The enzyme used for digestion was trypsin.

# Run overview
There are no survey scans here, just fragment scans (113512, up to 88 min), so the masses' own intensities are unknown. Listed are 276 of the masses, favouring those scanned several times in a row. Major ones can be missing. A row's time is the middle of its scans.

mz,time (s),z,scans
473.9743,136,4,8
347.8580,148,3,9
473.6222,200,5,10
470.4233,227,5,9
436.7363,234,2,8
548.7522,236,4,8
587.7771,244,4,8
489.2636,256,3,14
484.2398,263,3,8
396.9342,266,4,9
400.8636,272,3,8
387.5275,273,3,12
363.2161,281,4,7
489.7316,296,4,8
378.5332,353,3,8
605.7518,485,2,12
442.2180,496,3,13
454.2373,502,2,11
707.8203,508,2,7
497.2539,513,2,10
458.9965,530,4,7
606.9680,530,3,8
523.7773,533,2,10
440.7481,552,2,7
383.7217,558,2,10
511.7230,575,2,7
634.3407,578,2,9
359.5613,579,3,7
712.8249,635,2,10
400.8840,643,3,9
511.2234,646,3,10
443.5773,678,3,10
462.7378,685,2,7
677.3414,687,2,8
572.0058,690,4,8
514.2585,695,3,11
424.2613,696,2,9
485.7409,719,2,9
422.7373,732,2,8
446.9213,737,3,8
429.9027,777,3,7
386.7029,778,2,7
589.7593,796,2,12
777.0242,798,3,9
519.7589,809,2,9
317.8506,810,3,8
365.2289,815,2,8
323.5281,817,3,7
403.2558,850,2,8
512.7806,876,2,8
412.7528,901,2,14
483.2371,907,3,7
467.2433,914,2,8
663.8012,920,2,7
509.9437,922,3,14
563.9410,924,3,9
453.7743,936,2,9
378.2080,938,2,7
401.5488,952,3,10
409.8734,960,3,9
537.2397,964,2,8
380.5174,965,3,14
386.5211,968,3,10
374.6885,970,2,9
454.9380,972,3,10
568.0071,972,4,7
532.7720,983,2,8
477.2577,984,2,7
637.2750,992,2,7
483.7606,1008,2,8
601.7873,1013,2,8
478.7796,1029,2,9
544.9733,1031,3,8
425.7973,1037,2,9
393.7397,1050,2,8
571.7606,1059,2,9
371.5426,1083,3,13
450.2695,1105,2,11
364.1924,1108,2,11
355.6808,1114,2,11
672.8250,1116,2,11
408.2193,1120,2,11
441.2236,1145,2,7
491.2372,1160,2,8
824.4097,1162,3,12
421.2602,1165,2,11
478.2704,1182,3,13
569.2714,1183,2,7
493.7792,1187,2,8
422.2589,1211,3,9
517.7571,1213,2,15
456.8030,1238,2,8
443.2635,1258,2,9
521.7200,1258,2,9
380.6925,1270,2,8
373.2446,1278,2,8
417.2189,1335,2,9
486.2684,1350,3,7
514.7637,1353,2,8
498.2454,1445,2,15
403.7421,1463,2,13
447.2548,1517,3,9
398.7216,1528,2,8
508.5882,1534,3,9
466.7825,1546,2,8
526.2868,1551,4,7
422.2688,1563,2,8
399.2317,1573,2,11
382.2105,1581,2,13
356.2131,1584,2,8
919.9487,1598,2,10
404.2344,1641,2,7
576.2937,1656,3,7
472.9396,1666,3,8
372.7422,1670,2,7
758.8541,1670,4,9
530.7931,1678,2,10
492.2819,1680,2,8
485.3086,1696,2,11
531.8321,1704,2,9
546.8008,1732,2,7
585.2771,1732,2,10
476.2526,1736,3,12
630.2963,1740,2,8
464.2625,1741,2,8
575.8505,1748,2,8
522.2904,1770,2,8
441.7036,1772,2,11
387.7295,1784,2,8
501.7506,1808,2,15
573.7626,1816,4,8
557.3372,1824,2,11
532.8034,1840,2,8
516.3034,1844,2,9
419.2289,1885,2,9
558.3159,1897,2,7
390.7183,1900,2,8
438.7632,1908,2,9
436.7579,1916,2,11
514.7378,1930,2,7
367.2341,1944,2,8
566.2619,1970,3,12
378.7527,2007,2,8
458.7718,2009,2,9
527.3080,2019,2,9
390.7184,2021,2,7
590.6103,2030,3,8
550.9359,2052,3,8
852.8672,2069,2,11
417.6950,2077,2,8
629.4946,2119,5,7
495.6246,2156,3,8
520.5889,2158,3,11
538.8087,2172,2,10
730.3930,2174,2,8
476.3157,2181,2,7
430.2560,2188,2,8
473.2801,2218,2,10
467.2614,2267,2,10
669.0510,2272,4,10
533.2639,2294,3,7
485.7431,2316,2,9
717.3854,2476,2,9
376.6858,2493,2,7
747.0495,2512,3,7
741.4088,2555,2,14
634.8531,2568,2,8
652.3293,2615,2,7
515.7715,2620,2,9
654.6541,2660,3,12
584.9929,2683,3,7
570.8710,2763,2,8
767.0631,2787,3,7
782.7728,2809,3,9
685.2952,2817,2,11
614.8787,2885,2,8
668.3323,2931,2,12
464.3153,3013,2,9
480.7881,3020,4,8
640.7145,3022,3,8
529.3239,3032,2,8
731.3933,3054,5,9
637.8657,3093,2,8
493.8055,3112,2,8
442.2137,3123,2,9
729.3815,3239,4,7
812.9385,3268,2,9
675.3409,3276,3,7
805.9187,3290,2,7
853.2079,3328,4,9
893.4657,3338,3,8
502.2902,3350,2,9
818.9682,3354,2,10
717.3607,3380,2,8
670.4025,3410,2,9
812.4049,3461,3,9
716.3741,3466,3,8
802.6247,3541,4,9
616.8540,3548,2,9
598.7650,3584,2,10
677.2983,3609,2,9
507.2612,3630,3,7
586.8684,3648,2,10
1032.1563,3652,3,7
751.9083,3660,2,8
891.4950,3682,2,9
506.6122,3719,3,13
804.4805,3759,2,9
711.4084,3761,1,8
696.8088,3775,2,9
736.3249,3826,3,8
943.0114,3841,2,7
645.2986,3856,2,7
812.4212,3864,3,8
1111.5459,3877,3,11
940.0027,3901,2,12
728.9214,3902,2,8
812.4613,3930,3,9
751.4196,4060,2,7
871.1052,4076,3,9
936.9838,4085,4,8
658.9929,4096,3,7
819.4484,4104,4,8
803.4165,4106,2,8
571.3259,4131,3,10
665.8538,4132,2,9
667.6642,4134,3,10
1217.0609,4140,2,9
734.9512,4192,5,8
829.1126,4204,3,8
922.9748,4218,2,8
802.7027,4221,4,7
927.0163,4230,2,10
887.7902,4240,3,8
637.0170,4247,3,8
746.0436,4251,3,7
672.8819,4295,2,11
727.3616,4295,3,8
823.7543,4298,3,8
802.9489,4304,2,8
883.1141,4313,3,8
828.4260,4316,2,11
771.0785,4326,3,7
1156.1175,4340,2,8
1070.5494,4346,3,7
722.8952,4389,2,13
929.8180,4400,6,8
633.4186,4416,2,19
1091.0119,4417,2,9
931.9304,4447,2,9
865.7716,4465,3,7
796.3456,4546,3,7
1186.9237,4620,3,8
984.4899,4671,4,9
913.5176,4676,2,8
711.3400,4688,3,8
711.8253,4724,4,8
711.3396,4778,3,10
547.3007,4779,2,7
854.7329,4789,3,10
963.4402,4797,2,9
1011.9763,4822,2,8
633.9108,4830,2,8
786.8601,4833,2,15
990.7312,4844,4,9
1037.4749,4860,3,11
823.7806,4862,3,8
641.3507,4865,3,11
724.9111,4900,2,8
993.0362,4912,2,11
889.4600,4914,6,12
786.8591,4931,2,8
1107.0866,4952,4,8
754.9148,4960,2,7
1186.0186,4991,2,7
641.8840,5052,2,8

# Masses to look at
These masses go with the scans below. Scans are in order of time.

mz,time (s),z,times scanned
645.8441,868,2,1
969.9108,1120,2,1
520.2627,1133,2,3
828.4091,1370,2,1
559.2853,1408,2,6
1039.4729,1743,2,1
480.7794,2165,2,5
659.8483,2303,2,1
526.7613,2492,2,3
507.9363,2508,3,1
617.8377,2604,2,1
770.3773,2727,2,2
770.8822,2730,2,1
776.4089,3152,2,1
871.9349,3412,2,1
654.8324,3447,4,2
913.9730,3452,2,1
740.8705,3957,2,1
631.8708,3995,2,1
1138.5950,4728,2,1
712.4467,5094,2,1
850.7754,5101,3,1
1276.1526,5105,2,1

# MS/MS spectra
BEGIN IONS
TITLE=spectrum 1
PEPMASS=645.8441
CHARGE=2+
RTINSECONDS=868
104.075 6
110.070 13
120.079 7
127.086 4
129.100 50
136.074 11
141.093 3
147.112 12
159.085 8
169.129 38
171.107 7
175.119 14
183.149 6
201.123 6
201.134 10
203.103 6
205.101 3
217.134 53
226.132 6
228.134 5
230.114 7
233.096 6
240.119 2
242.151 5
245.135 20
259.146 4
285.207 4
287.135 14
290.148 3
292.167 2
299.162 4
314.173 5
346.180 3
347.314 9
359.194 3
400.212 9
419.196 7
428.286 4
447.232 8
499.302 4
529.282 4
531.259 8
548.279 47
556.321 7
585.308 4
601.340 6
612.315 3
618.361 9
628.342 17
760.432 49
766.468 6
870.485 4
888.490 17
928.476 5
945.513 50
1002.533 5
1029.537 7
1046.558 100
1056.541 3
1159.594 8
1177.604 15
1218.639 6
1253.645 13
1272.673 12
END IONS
Assignments: 175.119 -> y1 | 201.123 -> internal VT | 205.101 -> internal MT-CO | 217.134 -> a2 | 230.114 -> internal TQ | 233.096 -> internal MT | 242.151 -> internal QL | 245.135 -> b2 | 287.135 -> internal TGQ | 346.180 -> b3 | 447.232 -> y4 | 531.259 -> b5 | 548.279 -> y5 | 760.432 -> y7 | 870.485 -> y8-H2O | 888.490 -> y8 | 928.476 -> y9-NH3 | 945.513 -> y9 | 1029.537 -> y10-NH3 | 1046.558 -> y10 | 1159.594 -> y11-H2O | 1177.604 -> y11
Candidate: IMTGQLVTQSGR
Match confidence: firm, 99%

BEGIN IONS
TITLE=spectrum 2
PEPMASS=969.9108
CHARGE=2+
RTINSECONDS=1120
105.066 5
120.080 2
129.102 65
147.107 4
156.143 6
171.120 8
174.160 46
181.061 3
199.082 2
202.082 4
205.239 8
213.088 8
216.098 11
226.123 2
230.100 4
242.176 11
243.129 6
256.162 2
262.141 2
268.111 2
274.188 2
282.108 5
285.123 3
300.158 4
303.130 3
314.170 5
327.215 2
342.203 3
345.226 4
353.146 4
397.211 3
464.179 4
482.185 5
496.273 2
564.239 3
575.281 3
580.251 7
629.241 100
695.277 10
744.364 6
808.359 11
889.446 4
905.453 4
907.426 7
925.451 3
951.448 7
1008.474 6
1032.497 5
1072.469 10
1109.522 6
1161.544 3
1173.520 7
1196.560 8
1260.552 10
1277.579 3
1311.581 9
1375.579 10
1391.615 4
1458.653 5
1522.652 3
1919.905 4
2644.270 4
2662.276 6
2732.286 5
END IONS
Assignments: 120.080 -> Imm-F | 216.098 -> b2 | 285.123 -> b3-H2O | 303.130 -> b3 | 564.239 -> b5 | 580.251 -> y5 | 695.277 -> y6 | 744.364 -> y7-CH4SO | 808.359 -> y7 | 907.426 -> y8-CH4SO | 1008.474 -> y9-CH4SO | 1072.469 -> y9 | 1109.522 -> y10-CH4SO | 1173.520 -> y10 | 1196.560 -> y11-CH4SO | 1260.552 -> y11 | 1311.581 -> y12-CH4SO | 1375.579 -> y12 | 1458.653 -> y13-CH4SO | 1522.652 -> y13
Candidate: SQSNFDSTTYLDNGM[Oxidation]SR
Match confidence: firm, 99%

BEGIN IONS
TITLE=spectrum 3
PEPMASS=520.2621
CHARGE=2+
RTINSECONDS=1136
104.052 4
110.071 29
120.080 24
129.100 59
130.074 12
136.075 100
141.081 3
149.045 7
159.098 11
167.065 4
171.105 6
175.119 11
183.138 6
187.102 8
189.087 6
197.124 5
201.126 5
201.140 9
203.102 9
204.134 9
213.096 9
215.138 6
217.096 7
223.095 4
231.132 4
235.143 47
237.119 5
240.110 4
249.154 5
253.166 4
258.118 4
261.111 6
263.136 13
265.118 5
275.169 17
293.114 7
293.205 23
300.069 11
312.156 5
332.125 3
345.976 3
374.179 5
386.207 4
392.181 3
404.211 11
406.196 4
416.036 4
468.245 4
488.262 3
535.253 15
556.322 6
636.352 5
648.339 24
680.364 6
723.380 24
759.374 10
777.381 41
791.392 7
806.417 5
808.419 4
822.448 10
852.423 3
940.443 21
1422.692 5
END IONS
Assignments: 104.052 -> Imm-M | 136.075 -> Imm-Y | 204.134 -> y2 | 235.143 -> a2 | 263.136 -> b2 | 265.118 -> internal YE-CO | 275.169 -> y3 | 293.114 -> internal YE | 332.125 -> internal MEA | 386.207 -> y4-H2O | 392.181 -> b3 | 404.211 -> y4 | 406.196 -> internal YEL | 535.253 -> y5 | 648.339 -> y6 | 759.374 -> y7-H2O | 777.381 -> y7 | 940.443 -> y8
Candidate: VYELMEAGK
Match confidence: firm, 99%

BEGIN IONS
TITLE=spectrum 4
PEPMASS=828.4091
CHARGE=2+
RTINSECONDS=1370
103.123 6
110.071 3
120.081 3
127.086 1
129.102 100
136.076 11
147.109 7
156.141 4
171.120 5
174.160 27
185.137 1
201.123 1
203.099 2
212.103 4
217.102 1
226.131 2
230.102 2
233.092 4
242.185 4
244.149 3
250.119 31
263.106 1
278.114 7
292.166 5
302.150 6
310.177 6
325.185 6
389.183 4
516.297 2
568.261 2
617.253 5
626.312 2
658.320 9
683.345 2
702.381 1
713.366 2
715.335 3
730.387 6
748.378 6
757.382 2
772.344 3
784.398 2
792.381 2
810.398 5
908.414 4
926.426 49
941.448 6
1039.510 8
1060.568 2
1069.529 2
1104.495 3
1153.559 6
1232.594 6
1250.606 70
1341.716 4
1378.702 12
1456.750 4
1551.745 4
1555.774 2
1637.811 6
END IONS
Assignments: 120.081 -> Imm-F | 129.102 -> y1-H2O | 136.076 -> Imm-Y | 212.103 -> internal PN | 250.119 -> a2 | 278.114 -> b2 | 292.166 -> y2-H2O | 310.177 -> y2 | 325.185 -> internal PNL | 389.183 -> b3-NH3 | 568.261 -> y4 | 617.253 -> internal PGGFEE | 713.366 -> b6-NH3 | 715.335 -> y5 | 730.387 -> b6 | 772.344 -> y6 | 908.414 -> y8-H2O | 926.426 -> y8 | 1039.510 -> y9 | 1153.559 -> y10 | 1232.594 -> y11-H2O | 1250.606 -> y11 | 1378.702 -> y12
Candidate: NYKPNLPGGFEEYK
Match confidence: firm, 99%

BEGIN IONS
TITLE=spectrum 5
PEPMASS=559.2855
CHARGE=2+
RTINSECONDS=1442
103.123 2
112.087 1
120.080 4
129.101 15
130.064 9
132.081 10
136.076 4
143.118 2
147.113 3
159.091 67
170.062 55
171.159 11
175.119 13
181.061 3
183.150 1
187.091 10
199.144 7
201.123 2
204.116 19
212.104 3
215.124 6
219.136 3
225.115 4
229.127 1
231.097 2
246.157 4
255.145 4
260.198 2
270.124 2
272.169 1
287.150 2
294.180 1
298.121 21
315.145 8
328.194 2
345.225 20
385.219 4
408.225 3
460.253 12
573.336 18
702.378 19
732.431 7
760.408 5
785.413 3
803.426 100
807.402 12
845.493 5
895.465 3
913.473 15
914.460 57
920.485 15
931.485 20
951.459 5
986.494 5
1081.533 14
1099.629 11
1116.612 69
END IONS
Assignments: 112.087 -> Imm-R-NH3 | 159.091 -> Imm-W | 175.119 -> y1 | 229.127 -> y2-NH3 | 231.097 -> internal TE | 246.157 -> y2 | 287.150 -> a2 | 298.121 -> b2-NH3 | 315.145 -> b2 | 328.194 -> y3-NH3 | 345.225 -> y3 | 460.253 -> y4 | 573.336 -> y5 | 702.378 -> y6 | 785.413 -> y7-H2O | 803.426 -> y7 | 913.473 -> y8-H2O | 914.460 -> y8-NH3 | 931.485 -> y8
Candidate: WQTELDVAR
Match confidence: firm, 99%

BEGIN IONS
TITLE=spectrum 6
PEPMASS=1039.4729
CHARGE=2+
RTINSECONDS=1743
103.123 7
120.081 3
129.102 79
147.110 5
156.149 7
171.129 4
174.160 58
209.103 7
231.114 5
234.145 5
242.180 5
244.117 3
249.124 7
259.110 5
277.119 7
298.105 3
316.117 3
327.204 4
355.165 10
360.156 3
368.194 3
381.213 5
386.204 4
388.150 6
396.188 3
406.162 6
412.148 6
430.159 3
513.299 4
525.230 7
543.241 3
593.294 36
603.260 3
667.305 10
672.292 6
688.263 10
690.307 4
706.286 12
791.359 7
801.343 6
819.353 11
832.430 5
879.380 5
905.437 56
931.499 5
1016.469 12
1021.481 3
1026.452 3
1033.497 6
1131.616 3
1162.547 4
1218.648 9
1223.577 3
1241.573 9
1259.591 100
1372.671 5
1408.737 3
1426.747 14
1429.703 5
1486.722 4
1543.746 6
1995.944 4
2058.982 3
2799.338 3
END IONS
Assignments: 120.081 -> Imm-F | 129.102 -> y1-H2O | 234.145 -> y2 | 249.124 -> a2 | 259.110 -> b2-H2O | 277.119 -> b2 | 355.165 -> internal PEQ | 360.156 -> internal PDF | 381.213 -> y3 | 388.150 -> b3-H2O | 406.162 -> b3 | 525.230 -> internal PTNPD | 593.294 -> y5 | 667.305 -> internal PEQPTN | 688.263 -> b7-H2O | 690.307 -> y6-NH3 | 791.359 -> y7-NH3 | 801.343 -> b8-H2O | 819.353 -> b8 | 905.437 -> y8 | 1016.469 -> y9-NH3 | 1033.497 -> y9 | 1162.547 -> y10 | 1241.573 -> y11-H2O | 1259.591 -> y11 | 1372.671 -> y12 | 1429.703 -> y13 | 1486.722 -> y14 | 1543.746 -> y15
Candidate: EFEEGGGLPEQPTNPDFSK
Match confidence: firm, 99%

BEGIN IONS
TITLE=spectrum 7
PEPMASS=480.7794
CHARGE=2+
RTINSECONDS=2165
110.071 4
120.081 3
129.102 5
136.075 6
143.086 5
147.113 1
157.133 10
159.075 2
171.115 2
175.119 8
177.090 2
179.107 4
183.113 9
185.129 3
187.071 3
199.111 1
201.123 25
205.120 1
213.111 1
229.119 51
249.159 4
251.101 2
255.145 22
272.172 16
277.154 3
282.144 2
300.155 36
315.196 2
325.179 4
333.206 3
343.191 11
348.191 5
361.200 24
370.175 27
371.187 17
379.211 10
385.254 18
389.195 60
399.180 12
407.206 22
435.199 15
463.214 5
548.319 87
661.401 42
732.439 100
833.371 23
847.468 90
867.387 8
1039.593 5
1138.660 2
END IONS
Assignments: 136.075 -> Imm-Y | 157.133 -> internal AL-CO | 159.075 -> internal DA-CO | 175.119 -> y1 | 185.129 -> internal AL | 187.071 -> internal DA | 201.123 -> a2 | 229.119 -> b2 | 249.159 -> internal LY-CO | 255.145 -> y2-NH3 | 272.172 -> y2 | 277.154 -> internal LY | 282.144 -> b3-H2O | 300.155 -> b3 | 348.191 -> internal ALY | 385.254 -> y3 | 548.319 -> y4 | 661.401 -> y5 | 732.439 -> y6 | 847.468 -> y7
Candidate: IDALYLPR
Match confidence: firm, 99%

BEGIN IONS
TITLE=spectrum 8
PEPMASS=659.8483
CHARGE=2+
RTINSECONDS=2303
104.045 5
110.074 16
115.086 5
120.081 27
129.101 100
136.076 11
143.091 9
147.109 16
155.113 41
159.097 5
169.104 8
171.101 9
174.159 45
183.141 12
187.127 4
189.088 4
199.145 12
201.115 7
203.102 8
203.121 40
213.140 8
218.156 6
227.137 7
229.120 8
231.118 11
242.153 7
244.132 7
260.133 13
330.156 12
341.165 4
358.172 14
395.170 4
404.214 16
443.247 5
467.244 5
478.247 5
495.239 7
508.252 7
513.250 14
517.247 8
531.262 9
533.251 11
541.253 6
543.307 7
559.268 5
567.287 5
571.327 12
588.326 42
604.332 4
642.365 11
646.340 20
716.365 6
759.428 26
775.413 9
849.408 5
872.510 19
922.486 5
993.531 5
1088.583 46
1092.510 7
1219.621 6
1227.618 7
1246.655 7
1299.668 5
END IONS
Assignments: 129.101 -> y1-H2O | 203.121 -> a2 | 231.118 -> b2 | 404.214 -> y4 | 443.247 -> internal SELL | 533.251 -> y5 | 646.340 -> y6 | 759.428 -> y7 | 872.510 -> y8 | 1088.583 -> y10 | 1219.621 -> y11
Candidate: VMSELLLEGEAK
Match confidence: firm, 99%
Probable second peptide in the scan: EHQLPVAPIATDYPTVVK (3+), giving 395.170 -> b3 | 508.252 -> b4 | 775.413 -> b7 | 922.486 -> y8 | 993.531 -> y9

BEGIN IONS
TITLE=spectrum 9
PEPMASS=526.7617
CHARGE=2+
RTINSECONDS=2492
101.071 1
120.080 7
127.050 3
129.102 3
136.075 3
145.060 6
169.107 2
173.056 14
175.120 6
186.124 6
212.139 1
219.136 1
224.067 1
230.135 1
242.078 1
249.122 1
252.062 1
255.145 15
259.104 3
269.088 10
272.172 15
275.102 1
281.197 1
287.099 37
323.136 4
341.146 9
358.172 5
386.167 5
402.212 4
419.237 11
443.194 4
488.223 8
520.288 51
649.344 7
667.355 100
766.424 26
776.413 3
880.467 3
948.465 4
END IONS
Assignments: 120.080 -> Imm-F | 145.060 -> a2 | 173.056 -> b2 | 175.120 -> y1 | 249.122 -> internal FT | 255.145 -> y2-NH3 | 259.104 -> a3 | 269.088 -> b3-H2O | 272.172 -> y2 | 287.099 -> b3 | 358.172 -> a4 | 386.167 -> b4 | 402.212 -> y3-NH3 | 419.237 -> y3 | 520.288 -> y4 | 649.344 -> y5-H2O | 667.355 -> y5 | 766.424 -> y6 | 880.467 -> y7
Candidate: DGNVFTFPR
Match confidence: firm, 99%

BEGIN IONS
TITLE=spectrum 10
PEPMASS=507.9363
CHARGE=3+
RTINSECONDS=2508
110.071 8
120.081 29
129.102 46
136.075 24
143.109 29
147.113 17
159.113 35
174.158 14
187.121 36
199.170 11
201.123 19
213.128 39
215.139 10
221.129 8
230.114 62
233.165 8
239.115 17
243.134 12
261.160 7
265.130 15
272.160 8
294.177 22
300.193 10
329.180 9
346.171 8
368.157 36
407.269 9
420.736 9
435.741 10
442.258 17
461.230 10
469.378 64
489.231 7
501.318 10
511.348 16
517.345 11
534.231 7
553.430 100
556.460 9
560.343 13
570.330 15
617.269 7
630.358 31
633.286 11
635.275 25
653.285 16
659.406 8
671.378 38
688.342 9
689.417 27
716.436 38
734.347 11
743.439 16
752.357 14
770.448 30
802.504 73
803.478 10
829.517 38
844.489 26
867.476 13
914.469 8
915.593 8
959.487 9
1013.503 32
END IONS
Assignments: 110.071 -> Imm-H | 120.081 -> Imm-F | 129.102 -> y1-H2O | 136.075 -> Imm-Y | 147.113 -> y1 | 239.115 -> b2 | 294.177 -> y2 | 300.193 -> internal TVV | 368.157 -> b3 | 407.269 -> y3 | 534.231 -> b5-H2O | 570.330 -> y4 | 635.275 -> b6-H2O | 653.285 -> b6 | 671.378 -> y5 | 688.342 -> b12^2 | 734.347 -> b7-H2O | 752.357 -> b7 | 770.448 -> y6
Candidate: THEPSTVVTYLFK
Match confidence: firm, 99%

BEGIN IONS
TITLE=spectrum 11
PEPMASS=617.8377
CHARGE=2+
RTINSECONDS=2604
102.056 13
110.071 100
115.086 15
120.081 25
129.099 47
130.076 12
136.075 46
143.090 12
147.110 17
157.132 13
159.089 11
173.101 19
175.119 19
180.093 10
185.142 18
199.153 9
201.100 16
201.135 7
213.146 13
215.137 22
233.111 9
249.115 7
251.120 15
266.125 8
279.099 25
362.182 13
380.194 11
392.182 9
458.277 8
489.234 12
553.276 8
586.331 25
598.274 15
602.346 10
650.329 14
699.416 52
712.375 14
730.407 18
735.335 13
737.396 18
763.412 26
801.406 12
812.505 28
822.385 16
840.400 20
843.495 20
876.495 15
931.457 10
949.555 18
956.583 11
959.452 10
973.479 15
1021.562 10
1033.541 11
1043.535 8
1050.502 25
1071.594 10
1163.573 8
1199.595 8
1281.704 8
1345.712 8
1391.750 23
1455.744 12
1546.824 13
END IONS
Assignments: 136.075 -> Imm-Y | 147.110 -> y1 | 279.099 -> b2 | 392.182 -> b3 | 602.346 -> y5 | 730.407 -> y6 | 843.495 -> y7 | 956.583 -> y8 | 1071.594 -> y9
Candidate: YDLLQQDVLK
Match confidence: firm, 99%

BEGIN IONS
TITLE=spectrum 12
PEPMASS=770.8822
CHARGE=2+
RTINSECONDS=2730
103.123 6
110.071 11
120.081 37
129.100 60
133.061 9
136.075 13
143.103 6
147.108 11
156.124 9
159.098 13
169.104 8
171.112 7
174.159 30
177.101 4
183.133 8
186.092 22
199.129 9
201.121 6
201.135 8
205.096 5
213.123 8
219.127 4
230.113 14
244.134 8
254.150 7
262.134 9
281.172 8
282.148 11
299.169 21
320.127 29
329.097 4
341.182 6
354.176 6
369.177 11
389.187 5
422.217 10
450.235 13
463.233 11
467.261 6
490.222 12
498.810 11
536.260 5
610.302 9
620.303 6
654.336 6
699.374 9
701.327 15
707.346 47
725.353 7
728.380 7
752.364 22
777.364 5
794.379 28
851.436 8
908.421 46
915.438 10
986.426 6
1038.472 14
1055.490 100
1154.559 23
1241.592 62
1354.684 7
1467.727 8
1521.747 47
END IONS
Assignments: 120.081 -> Imm-F | 171.112 -> internal GI | 201.121 -> internal IS | 282.148 -> b3-NH3 | 299.169 -> b3 | 369.177 -> b4-NH3 | 467.261 -> b5-H2O | 707.346 -> y6 | 794.379 -> y7 | 908.421 -> y8 | 1038.472 -> y9-NH3 | 1055.490 -> y9 | 1154.559 -> y10 | 1241.592 -> y11 | 1354.684 -> y12
Candidate: QGISVFNSPFSNSR isolated at M+1
Match confidence: firm, 99%

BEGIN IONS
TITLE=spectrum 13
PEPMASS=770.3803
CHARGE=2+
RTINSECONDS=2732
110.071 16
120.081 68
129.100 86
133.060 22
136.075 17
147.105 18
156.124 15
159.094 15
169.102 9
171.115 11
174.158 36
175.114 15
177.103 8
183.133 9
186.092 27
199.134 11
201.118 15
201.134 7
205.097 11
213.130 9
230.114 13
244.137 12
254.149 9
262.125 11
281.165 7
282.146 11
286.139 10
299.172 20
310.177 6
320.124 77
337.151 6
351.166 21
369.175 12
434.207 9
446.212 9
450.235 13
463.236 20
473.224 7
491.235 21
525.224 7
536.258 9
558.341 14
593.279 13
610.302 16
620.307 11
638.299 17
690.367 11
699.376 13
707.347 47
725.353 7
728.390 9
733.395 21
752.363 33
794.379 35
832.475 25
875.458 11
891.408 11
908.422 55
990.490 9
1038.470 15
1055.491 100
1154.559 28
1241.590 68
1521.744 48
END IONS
Assignments: 120.081 -> Imm-F | 244.137 -> y2-H2O | 282.146 -> b3-NH3 | 299.172 -> b3 | 369.175 -> b4-NH3 | 707.347 -> y6 | 794.379 -> y7 | 908.422 -> y8 | 1038.470 -> y9-NH3 | 1055.491 -> y9 | 1154.559 -> y10 | 1241.590 -> y11
Candidate: QGISVFNSPFSNSR
Match confidence: firm, 99%

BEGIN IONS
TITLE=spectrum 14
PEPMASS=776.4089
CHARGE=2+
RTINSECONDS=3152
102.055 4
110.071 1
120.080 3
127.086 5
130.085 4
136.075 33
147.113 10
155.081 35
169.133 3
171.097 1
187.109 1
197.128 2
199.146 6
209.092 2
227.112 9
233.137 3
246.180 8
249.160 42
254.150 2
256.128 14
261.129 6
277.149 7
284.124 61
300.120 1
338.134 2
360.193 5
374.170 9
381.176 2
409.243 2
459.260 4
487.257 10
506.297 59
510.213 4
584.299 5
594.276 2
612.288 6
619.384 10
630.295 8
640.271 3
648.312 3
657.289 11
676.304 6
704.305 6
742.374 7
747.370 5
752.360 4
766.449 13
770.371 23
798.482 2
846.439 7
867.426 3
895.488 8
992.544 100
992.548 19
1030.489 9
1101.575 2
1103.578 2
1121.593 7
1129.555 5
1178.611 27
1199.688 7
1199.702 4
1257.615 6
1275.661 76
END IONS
Assignments: 102.055 -> Imm-E | 120.080 -> Imm-F | 127.086 -> internal PG-CO | 130.085 -> y1-NH3 | 136.075 -> Imm-Y | 147.113 -> y1 | 155.081 -> internal PG | 246.180 -> y2 | 249.160 -> a2 | 284.124 -> internal PGE | 360.193 -> internal PYV | 374.170 -> internal PEF | 381.176 -> internal PGEP | 409.243 -> y3 | 487.257 -> internal PEFL | 506.297 -> y4 | 619.384 -> y5 | 657.289 -> internal PGEPEF | 747.370 -> internal PEFLPY | 766.449 -> y6 | 895.488 -> y7 | 992.544 -> y8 | 1103.578 -> y9-H2O | 1121.593 -> y9 | 1178.611 -> y10 | 1275.661 -> y11
Candidate: YIPGEPEFLPYVK
Match confidence: firm, 99%

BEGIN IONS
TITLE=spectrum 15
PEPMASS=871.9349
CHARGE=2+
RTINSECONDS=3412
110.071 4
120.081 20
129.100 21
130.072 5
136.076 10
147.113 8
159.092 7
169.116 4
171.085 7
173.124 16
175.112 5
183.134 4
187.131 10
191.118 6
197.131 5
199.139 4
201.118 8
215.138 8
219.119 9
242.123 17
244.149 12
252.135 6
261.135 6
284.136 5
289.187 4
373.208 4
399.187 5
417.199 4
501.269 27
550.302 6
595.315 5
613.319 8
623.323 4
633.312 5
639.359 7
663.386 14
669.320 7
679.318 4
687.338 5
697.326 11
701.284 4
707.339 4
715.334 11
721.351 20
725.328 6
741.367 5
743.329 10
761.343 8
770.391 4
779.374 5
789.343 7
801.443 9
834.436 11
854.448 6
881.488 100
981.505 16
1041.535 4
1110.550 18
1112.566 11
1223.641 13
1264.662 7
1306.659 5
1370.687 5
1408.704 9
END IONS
Assignments: 120.081 -> Imm-F | 136.076 -> Imm-Y | 147.113 -> y1 | 289.187 -> y3 | 373.208 -> b4 | 501.269 -> y5 | 721.351 -> y7 | 834.436 -> y8 | 981.505 -> y9 | 1110.550 -> y10 | 1223.641 -> y11
Candidate: STALM[Oxidation]LEFLGYPDAAK
Match confidence: firm, 99%

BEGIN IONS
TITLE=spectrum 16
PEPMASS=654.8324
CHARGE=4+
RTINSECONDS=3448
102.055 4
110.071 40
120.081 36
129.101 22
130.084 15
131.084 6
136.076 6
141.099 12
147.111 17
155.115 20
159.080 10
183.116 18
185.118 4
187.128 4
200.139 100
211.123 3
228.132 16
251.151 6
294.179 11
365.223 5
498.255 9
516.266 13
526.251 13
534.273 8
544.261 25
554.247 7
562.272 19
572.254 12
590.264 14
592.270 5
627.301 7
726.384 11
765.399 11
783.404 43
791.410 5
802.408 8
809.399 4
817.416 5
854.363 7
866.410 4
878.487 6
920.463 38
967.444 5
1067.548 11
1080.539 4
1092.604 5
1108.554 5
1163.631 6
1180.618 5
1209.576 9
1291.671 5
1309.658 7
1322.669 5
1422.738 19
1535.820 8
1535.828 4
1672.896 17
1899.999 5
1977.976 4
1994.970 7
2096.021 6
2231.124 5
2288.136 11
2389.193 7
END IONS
Assignments: 102.055 -> Imm-E | 110.071 -> Imm-H | 120.081 -> Imm-F | 129.101 -> y1-H2O | 130.084 -> y1-NH3 | 136.076 -> Imm-Y | 147.111 -> y1 | 183.116 -> y3^2 | 200.139 -> a2 | 228.132 -> b2 | 251.151 -> internal LH | 294.179 -> y2 | 365.223 -> y3 | 534.273 -> y9^2 | 726.384 -> y6 | 765.399 -> y7-H2O | 783.404 -> y7 | 920.463 -> y8 | 1067.548 -> y9 | 1180.618 -> y10 | 1291.671 -> y11-H2O | 1309.658 -> y11 | 1422.738 -> y12 | 1535.828 -> y13 | 1672.896 -> y14 | 1899.999 -> y16 | 2231.124 -> y19 | 2288.136 -> y20 | 2389.193 -> y21
Candidate: NITGSDENLHILELFHGPTYAFK
Match confidence: firm, 99%

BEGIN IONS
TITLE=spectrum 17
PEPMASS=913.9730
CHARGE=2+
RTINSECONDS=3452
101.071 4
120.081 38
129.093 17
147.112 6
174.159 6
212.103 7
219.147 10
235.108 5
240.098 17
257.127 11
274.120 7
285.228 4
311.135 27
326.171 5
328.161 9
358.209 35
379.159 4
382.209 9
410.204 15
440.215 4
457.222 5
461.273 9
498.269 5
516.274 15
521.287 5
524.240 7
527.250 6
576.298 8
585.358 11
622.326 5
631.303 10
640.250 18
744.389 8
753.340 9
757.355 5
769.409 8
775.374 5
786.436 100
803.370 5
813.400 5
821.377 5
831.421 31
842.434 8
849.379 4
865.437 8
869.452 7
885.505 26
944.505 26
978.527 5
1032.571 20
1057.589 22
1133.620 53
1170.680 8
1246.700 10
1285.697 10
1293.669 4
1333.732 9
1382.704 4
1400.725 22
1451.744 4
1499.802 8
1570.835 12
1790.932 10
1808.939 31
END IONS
Assignments: 101.071 -> a1 | 147.112 -> y1 | 212.103 -> internal PN | 240.098 -> b2-NH3 | 257.127 -> b2 | 311.135 -> b3-NH3 | 328.161 -> b3 | 358.209 -> y3 | 410.204 -> b4-NH3 | 498.269 -> y5-H2O | 516.274 -> y5 | 524.240 -> b5-H2O | 631.303 -> y6 | 640.250 -> b6-NH3 | 744.389 -> y7 | 753.340 -> b7-NH3 | 813.400 -> y8-H2O | 831.421 -> y8 | 865.437 -> b8-H2O | 944.505 -> y9 | 978.527 -> b9-H2O | 1057.589 -> y10 | 1170.680 -> y11 | 1285.697 -> y12 | 1293.669 -> b12-H2O | 1382.704 -> y13-H2O | 1400.725 -> y13 | 1451.744 -> b14-H2O | 1499.802 -> y14 | 1570.835 -> y15
Candidate: QQAVDDLLLSLDGTPNK
Match confidence: firm, 99%

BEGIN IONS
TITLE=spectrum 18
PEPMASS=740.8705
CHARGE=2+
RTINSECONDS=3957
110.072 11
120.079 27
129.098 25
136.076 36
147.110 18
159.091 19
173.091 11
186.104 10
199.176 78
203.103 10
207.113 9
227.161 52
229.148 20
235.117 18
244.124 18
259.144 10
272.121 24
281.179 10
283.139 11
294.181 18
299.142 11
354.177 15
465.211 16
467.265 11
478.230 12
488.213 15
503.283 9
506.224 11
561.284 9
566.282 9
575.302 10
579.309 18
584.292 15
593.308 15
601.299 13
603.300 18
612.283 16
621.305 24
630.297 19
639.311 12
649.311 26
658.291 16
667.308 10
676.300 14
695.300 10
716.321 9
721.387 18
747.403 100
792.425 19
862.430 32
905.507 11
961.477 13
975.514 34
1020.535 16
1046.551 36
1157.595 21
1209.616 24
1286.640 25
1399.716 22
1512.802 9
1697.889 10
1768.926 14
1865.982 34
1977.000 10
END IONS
Assignments: 120.079 -> Imm-F | 136.076 -> Imm-Y | 147.110 -> y1 | 272.121 -> b3 | 478.230 -> a5 | 488.213 -> b5-H2O | 503.283 -> y4 | 506.224 -> b5 | 601.299 -> b6-H2O | 716.321 -> b7-H2O | 747.403 -> y6 | 862.430 -> y7 | 975.514 -> y8 | 1046.551 -> y9 | 1209.616 -> y10
Candidate: N[Deamidated]GVYALDPFDQIK
Match confidence: firm, 99%

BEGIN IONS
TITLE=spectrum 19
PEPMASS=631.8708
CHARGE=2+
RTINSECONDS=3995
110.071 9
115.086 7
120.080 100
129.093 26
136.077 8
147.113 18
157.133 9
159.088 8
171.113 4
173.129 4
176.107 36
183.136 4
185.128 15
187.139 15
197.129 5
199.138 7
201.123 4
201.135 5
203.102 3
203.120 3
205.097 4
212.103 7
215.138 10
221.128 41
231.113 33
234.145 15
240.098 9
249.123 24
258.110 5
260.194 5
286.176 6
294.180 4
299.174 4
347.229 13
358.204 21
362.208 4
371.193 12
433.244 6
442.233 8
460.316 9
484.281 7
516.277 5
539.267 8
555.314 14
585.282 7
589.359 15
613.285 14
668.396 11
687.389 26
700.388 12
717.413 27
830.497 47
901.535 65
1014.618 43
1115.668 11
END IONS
Assignments: 120.080 -> Imm-F | 147.113 -> y1 | 157.133 -> internal LA-CO | 173.129 -> internal LS-CO | 185.128 -> internal LA | 197.129 -> internal TL-H2O | 201.123 -> internal LS | 215.138 -> internal TL | 221.128 -> a2 | 231.113 -> b2-H2O | 234.145 -> y2 | 240.098 -> internal QE-H2O | 249.123 -> b2 | 258.110 -> internal QE | 286.176 -> y5-H2O^2 | 347.229 -> y3 | 362.208 -> b3 | 371.193 -> internal LQE | 433.244 -> b4 | 460.316 -> y4 | 589.359 -> y5 | 700.388 -> y6-NH3 | 717.413 -> y6 | 830.497 -> y7 | 901.535 -> y8 | 1014.618 -> y9 | 1115.668 -> y10
Candidate: FTLALQELLSK
Match confidence: firm, 99%

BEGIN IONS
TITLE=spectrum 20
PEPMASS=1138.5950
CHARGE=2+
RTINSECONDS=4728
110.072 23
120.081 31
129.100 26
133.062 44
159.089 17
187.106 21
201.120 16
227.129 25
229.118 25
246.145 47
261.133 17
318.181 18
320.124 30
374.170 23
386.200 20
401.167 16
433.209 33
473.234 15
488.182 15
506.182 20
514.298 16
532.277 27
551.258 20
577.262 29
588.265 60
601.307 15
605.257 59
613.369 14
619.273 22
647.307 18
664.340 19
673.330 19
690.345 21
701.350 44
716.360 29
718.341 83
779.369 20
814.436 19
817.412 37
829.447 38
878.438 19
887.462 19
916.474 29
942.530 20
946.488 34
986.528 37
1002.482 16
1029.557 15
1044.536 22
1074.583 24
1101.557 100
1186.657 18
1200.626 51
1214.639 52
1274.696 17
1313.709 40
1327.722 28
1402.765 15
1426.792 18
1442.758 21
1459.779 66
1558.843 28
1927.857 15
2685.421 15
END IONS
Assignments: 120.081 -> Imm-F | 133.062 -> y1 | 229.118 -> y2-NH3 | 246.145 -> y2 | 318.181 -> internal GFL | 320.124 -> internal DGF | 374.170 -> internal PEF | 401.167 -> b4 | 433.209 -> internal DGFL | 577.262 -> a6 | 588.265 -> internal PEFVD | 605.257 -> b6 | 690.345 -> a7 | 701.350 -> internal PEFVDI | 718.341 -> b7 | 817.412 -> b8 | 946.488 -> y8 | 1002.482 -> b11 | 1074.583 -> y9 | 1274.696 -> y11 | 1327.722 -> y12-H2O | 1402.765 -> y13 | 1442.758 -> y14-NH3 | 1459.779 -> y14 | 1558.843 -> y15
Candidate: ADVDGFLVGGASLKPEFVDIIN
Match confidence: good, 90%

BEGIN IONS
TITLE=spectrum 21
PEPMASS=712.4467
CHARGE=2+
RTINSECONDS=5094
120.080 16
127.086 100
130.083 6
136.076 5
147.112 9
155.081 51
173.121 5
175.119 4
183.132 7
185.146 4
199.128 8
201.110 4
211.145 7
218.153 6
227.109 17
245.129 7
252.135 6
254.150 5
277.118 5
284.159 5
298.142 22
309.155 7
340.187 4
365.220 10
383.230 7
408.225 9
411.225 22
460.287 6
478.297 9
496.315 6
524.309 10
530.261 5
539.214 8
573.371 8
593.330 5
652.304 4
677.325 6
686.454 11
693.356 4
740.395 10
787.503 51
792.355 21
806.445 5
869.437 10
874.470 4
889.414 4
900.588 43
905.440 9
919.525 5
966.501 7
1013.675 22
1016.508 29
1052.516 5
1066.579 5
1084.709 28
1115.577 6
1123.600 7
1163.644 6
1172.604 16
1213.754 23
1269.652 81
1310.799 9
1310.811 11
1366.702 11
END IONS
Assignments: 175.119 -> y1 | 211.145 -> b2 | 298.142 -> internal PEA | 340.187 -> b3 | 383.230 -> a4 | 411.225 -> b4 | 460.287 -> y4 | 496.315 -> a5 | 524.309 -> b5 | 573.371 -> y5 | 686.454 -> y6 | 787.503 -> y7 | 900.588 -> y8 | 1013.675 -> y9 | 1084.709 -> y10 | 1213.754 -> y11 | 1310.799 -> y12
Candidate: IPEALITLLAITR
Match confidence: firm, 99%

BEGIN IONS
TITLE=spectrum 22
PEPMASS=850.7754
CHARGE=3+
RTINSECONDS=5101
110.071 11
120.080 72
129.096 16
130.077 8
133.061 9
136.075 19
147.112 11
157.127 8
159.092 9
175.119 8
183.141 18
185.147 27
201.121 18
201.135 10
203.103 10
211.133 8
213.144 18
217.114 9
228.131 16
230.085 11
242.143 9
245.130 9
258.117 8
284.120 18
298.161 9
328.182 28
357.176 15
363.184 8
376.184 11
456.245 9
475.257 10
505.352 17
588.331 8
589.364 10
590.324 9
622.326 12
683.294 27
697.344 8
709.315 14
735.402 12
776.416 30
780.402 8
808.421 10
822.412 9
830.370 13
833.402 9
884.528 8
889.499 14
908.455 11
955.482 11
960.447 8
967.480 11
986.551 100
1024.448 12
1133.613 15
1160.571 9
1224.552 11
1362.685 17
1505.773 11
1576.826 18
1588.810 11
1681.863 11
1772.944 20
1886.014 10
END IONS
Assignments: 120.080 -> Imm-F | 147.112 -> y1 | 328.182 -> b3 | 357.176 -> internal ADAV | 363.184 -> y3 | 376.184 -> internal DIF | 475.257 -> internal VDIF | 588.331 -> b5 | 590.324 -> y5 | 735.402 -> b6 | 776.416 -> y7 | 889.499 -> y8 | 908.455 -> y17^2 | 986.551 -> y9 | 1133.613 -> y10 | 1160.571 -> y21-H2O^2 | 1362.685 -> y12
Candidate: IVDIFFPADAVNDFPISVQVSEK
Match confidence: firm, 99%

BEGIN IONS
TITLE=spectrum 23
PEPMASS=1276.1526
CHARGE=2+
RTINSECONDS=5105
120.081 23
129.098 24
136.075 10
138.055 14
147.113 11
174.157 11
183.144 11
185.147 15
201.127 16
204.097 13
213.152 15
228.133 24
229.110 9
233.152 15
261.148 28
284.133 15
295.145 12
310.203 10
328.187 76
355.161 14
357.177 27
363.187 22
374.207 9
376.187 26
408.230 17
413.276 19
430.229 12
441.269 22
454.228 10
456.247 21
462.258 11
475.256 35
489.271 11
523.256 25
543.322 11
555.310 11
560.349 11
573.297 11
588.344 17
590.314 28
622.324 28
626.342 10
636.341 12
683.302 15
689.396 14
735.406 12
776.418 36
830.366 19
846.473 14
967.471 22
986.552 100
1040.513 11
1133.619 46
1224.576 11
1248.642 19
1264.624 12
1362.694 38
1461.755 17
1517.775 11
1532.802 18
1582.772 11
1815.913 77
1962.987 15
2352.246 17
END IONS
Assignments: 120.081 -> Imm-F | 147.113 -> y1 | 228.133 -> internal VQ | 295.145 -> internal FF | 328.187 -> b3 | 355.161 -> internal PADA | 357.177 -> internal ADAV | 363.187 -> y3 | 376.187 -> internal DIF | 408.230 -> internal IFF | 413.276 -> a4 | 441.269 -> b4 | 454.228 -> internal PADAV | 462.258 -> y4 | 475.256 -> internal VDIF | 523.256 -> internal DIFF | 573.297 -> y5-NH3 | 588.344 -> b5 | 590.314 -> y5 | 735.406 -> b6 | 776.418 -> y7 | 986.552 -> y9 | 1133.619 -> y10 | 1248.642 -> y11 | 1362.694 -> y12 | 1461.755 -> y13 | 1532.802 -> y14 | 1815.913 -> y17 | 1962.987 -> y18
Candidate: IVDIFFPADAVNDFPISVQVSEK isolated at M+1
Match confidence: good, 90%

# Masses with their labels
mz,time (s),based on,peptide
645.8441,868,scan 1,IMTGQLVTQSGR
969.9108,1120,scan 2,SQSNFDSTTYLDNGM[Oxidation]SR
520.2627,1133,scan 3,VYELMEAGK
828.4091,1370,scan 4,NYKPNLPGGFEEYK
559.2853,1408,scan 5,WQTELDVAR
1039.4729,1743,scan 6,EFEEGGGLPEQPTNPDFSK
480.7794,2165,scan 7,IDALYLPR
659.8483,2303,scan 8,VMSELLLEGEAK
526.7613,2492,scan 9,DGNVFTFPR
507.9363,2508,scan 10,THEPSTVVTYLFK
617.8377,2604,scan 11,YDLLQQDVLK
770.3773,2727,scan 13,QGISVFNSPFSNSR
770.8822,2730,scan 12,QGISVFNSPFSNSR isolated at M+1
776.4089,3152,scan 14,YIPGEPEFLPYVK
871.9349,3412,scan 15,STALM[Oxidation]LEFLGYPDAAK
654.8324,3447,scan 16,NITGSDENLHILELFHGPTYAFK
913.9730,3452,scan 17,QQAVDDLLLSLDGTPNK
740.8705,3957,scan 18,N[Deamidated]GVYALDPFDQIK
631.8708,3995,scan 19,FTLALQELLSK
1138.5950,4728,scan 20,ADVDGFLVGGASLKPEFVDIIN
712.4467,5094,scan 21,IPEALITLLAITR
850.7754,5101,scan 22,IVDIFFPADAVNDFPISVQVSEK
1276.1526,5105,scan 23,IVDIFFPADAVNDFPISVQVSEK isolated at M+1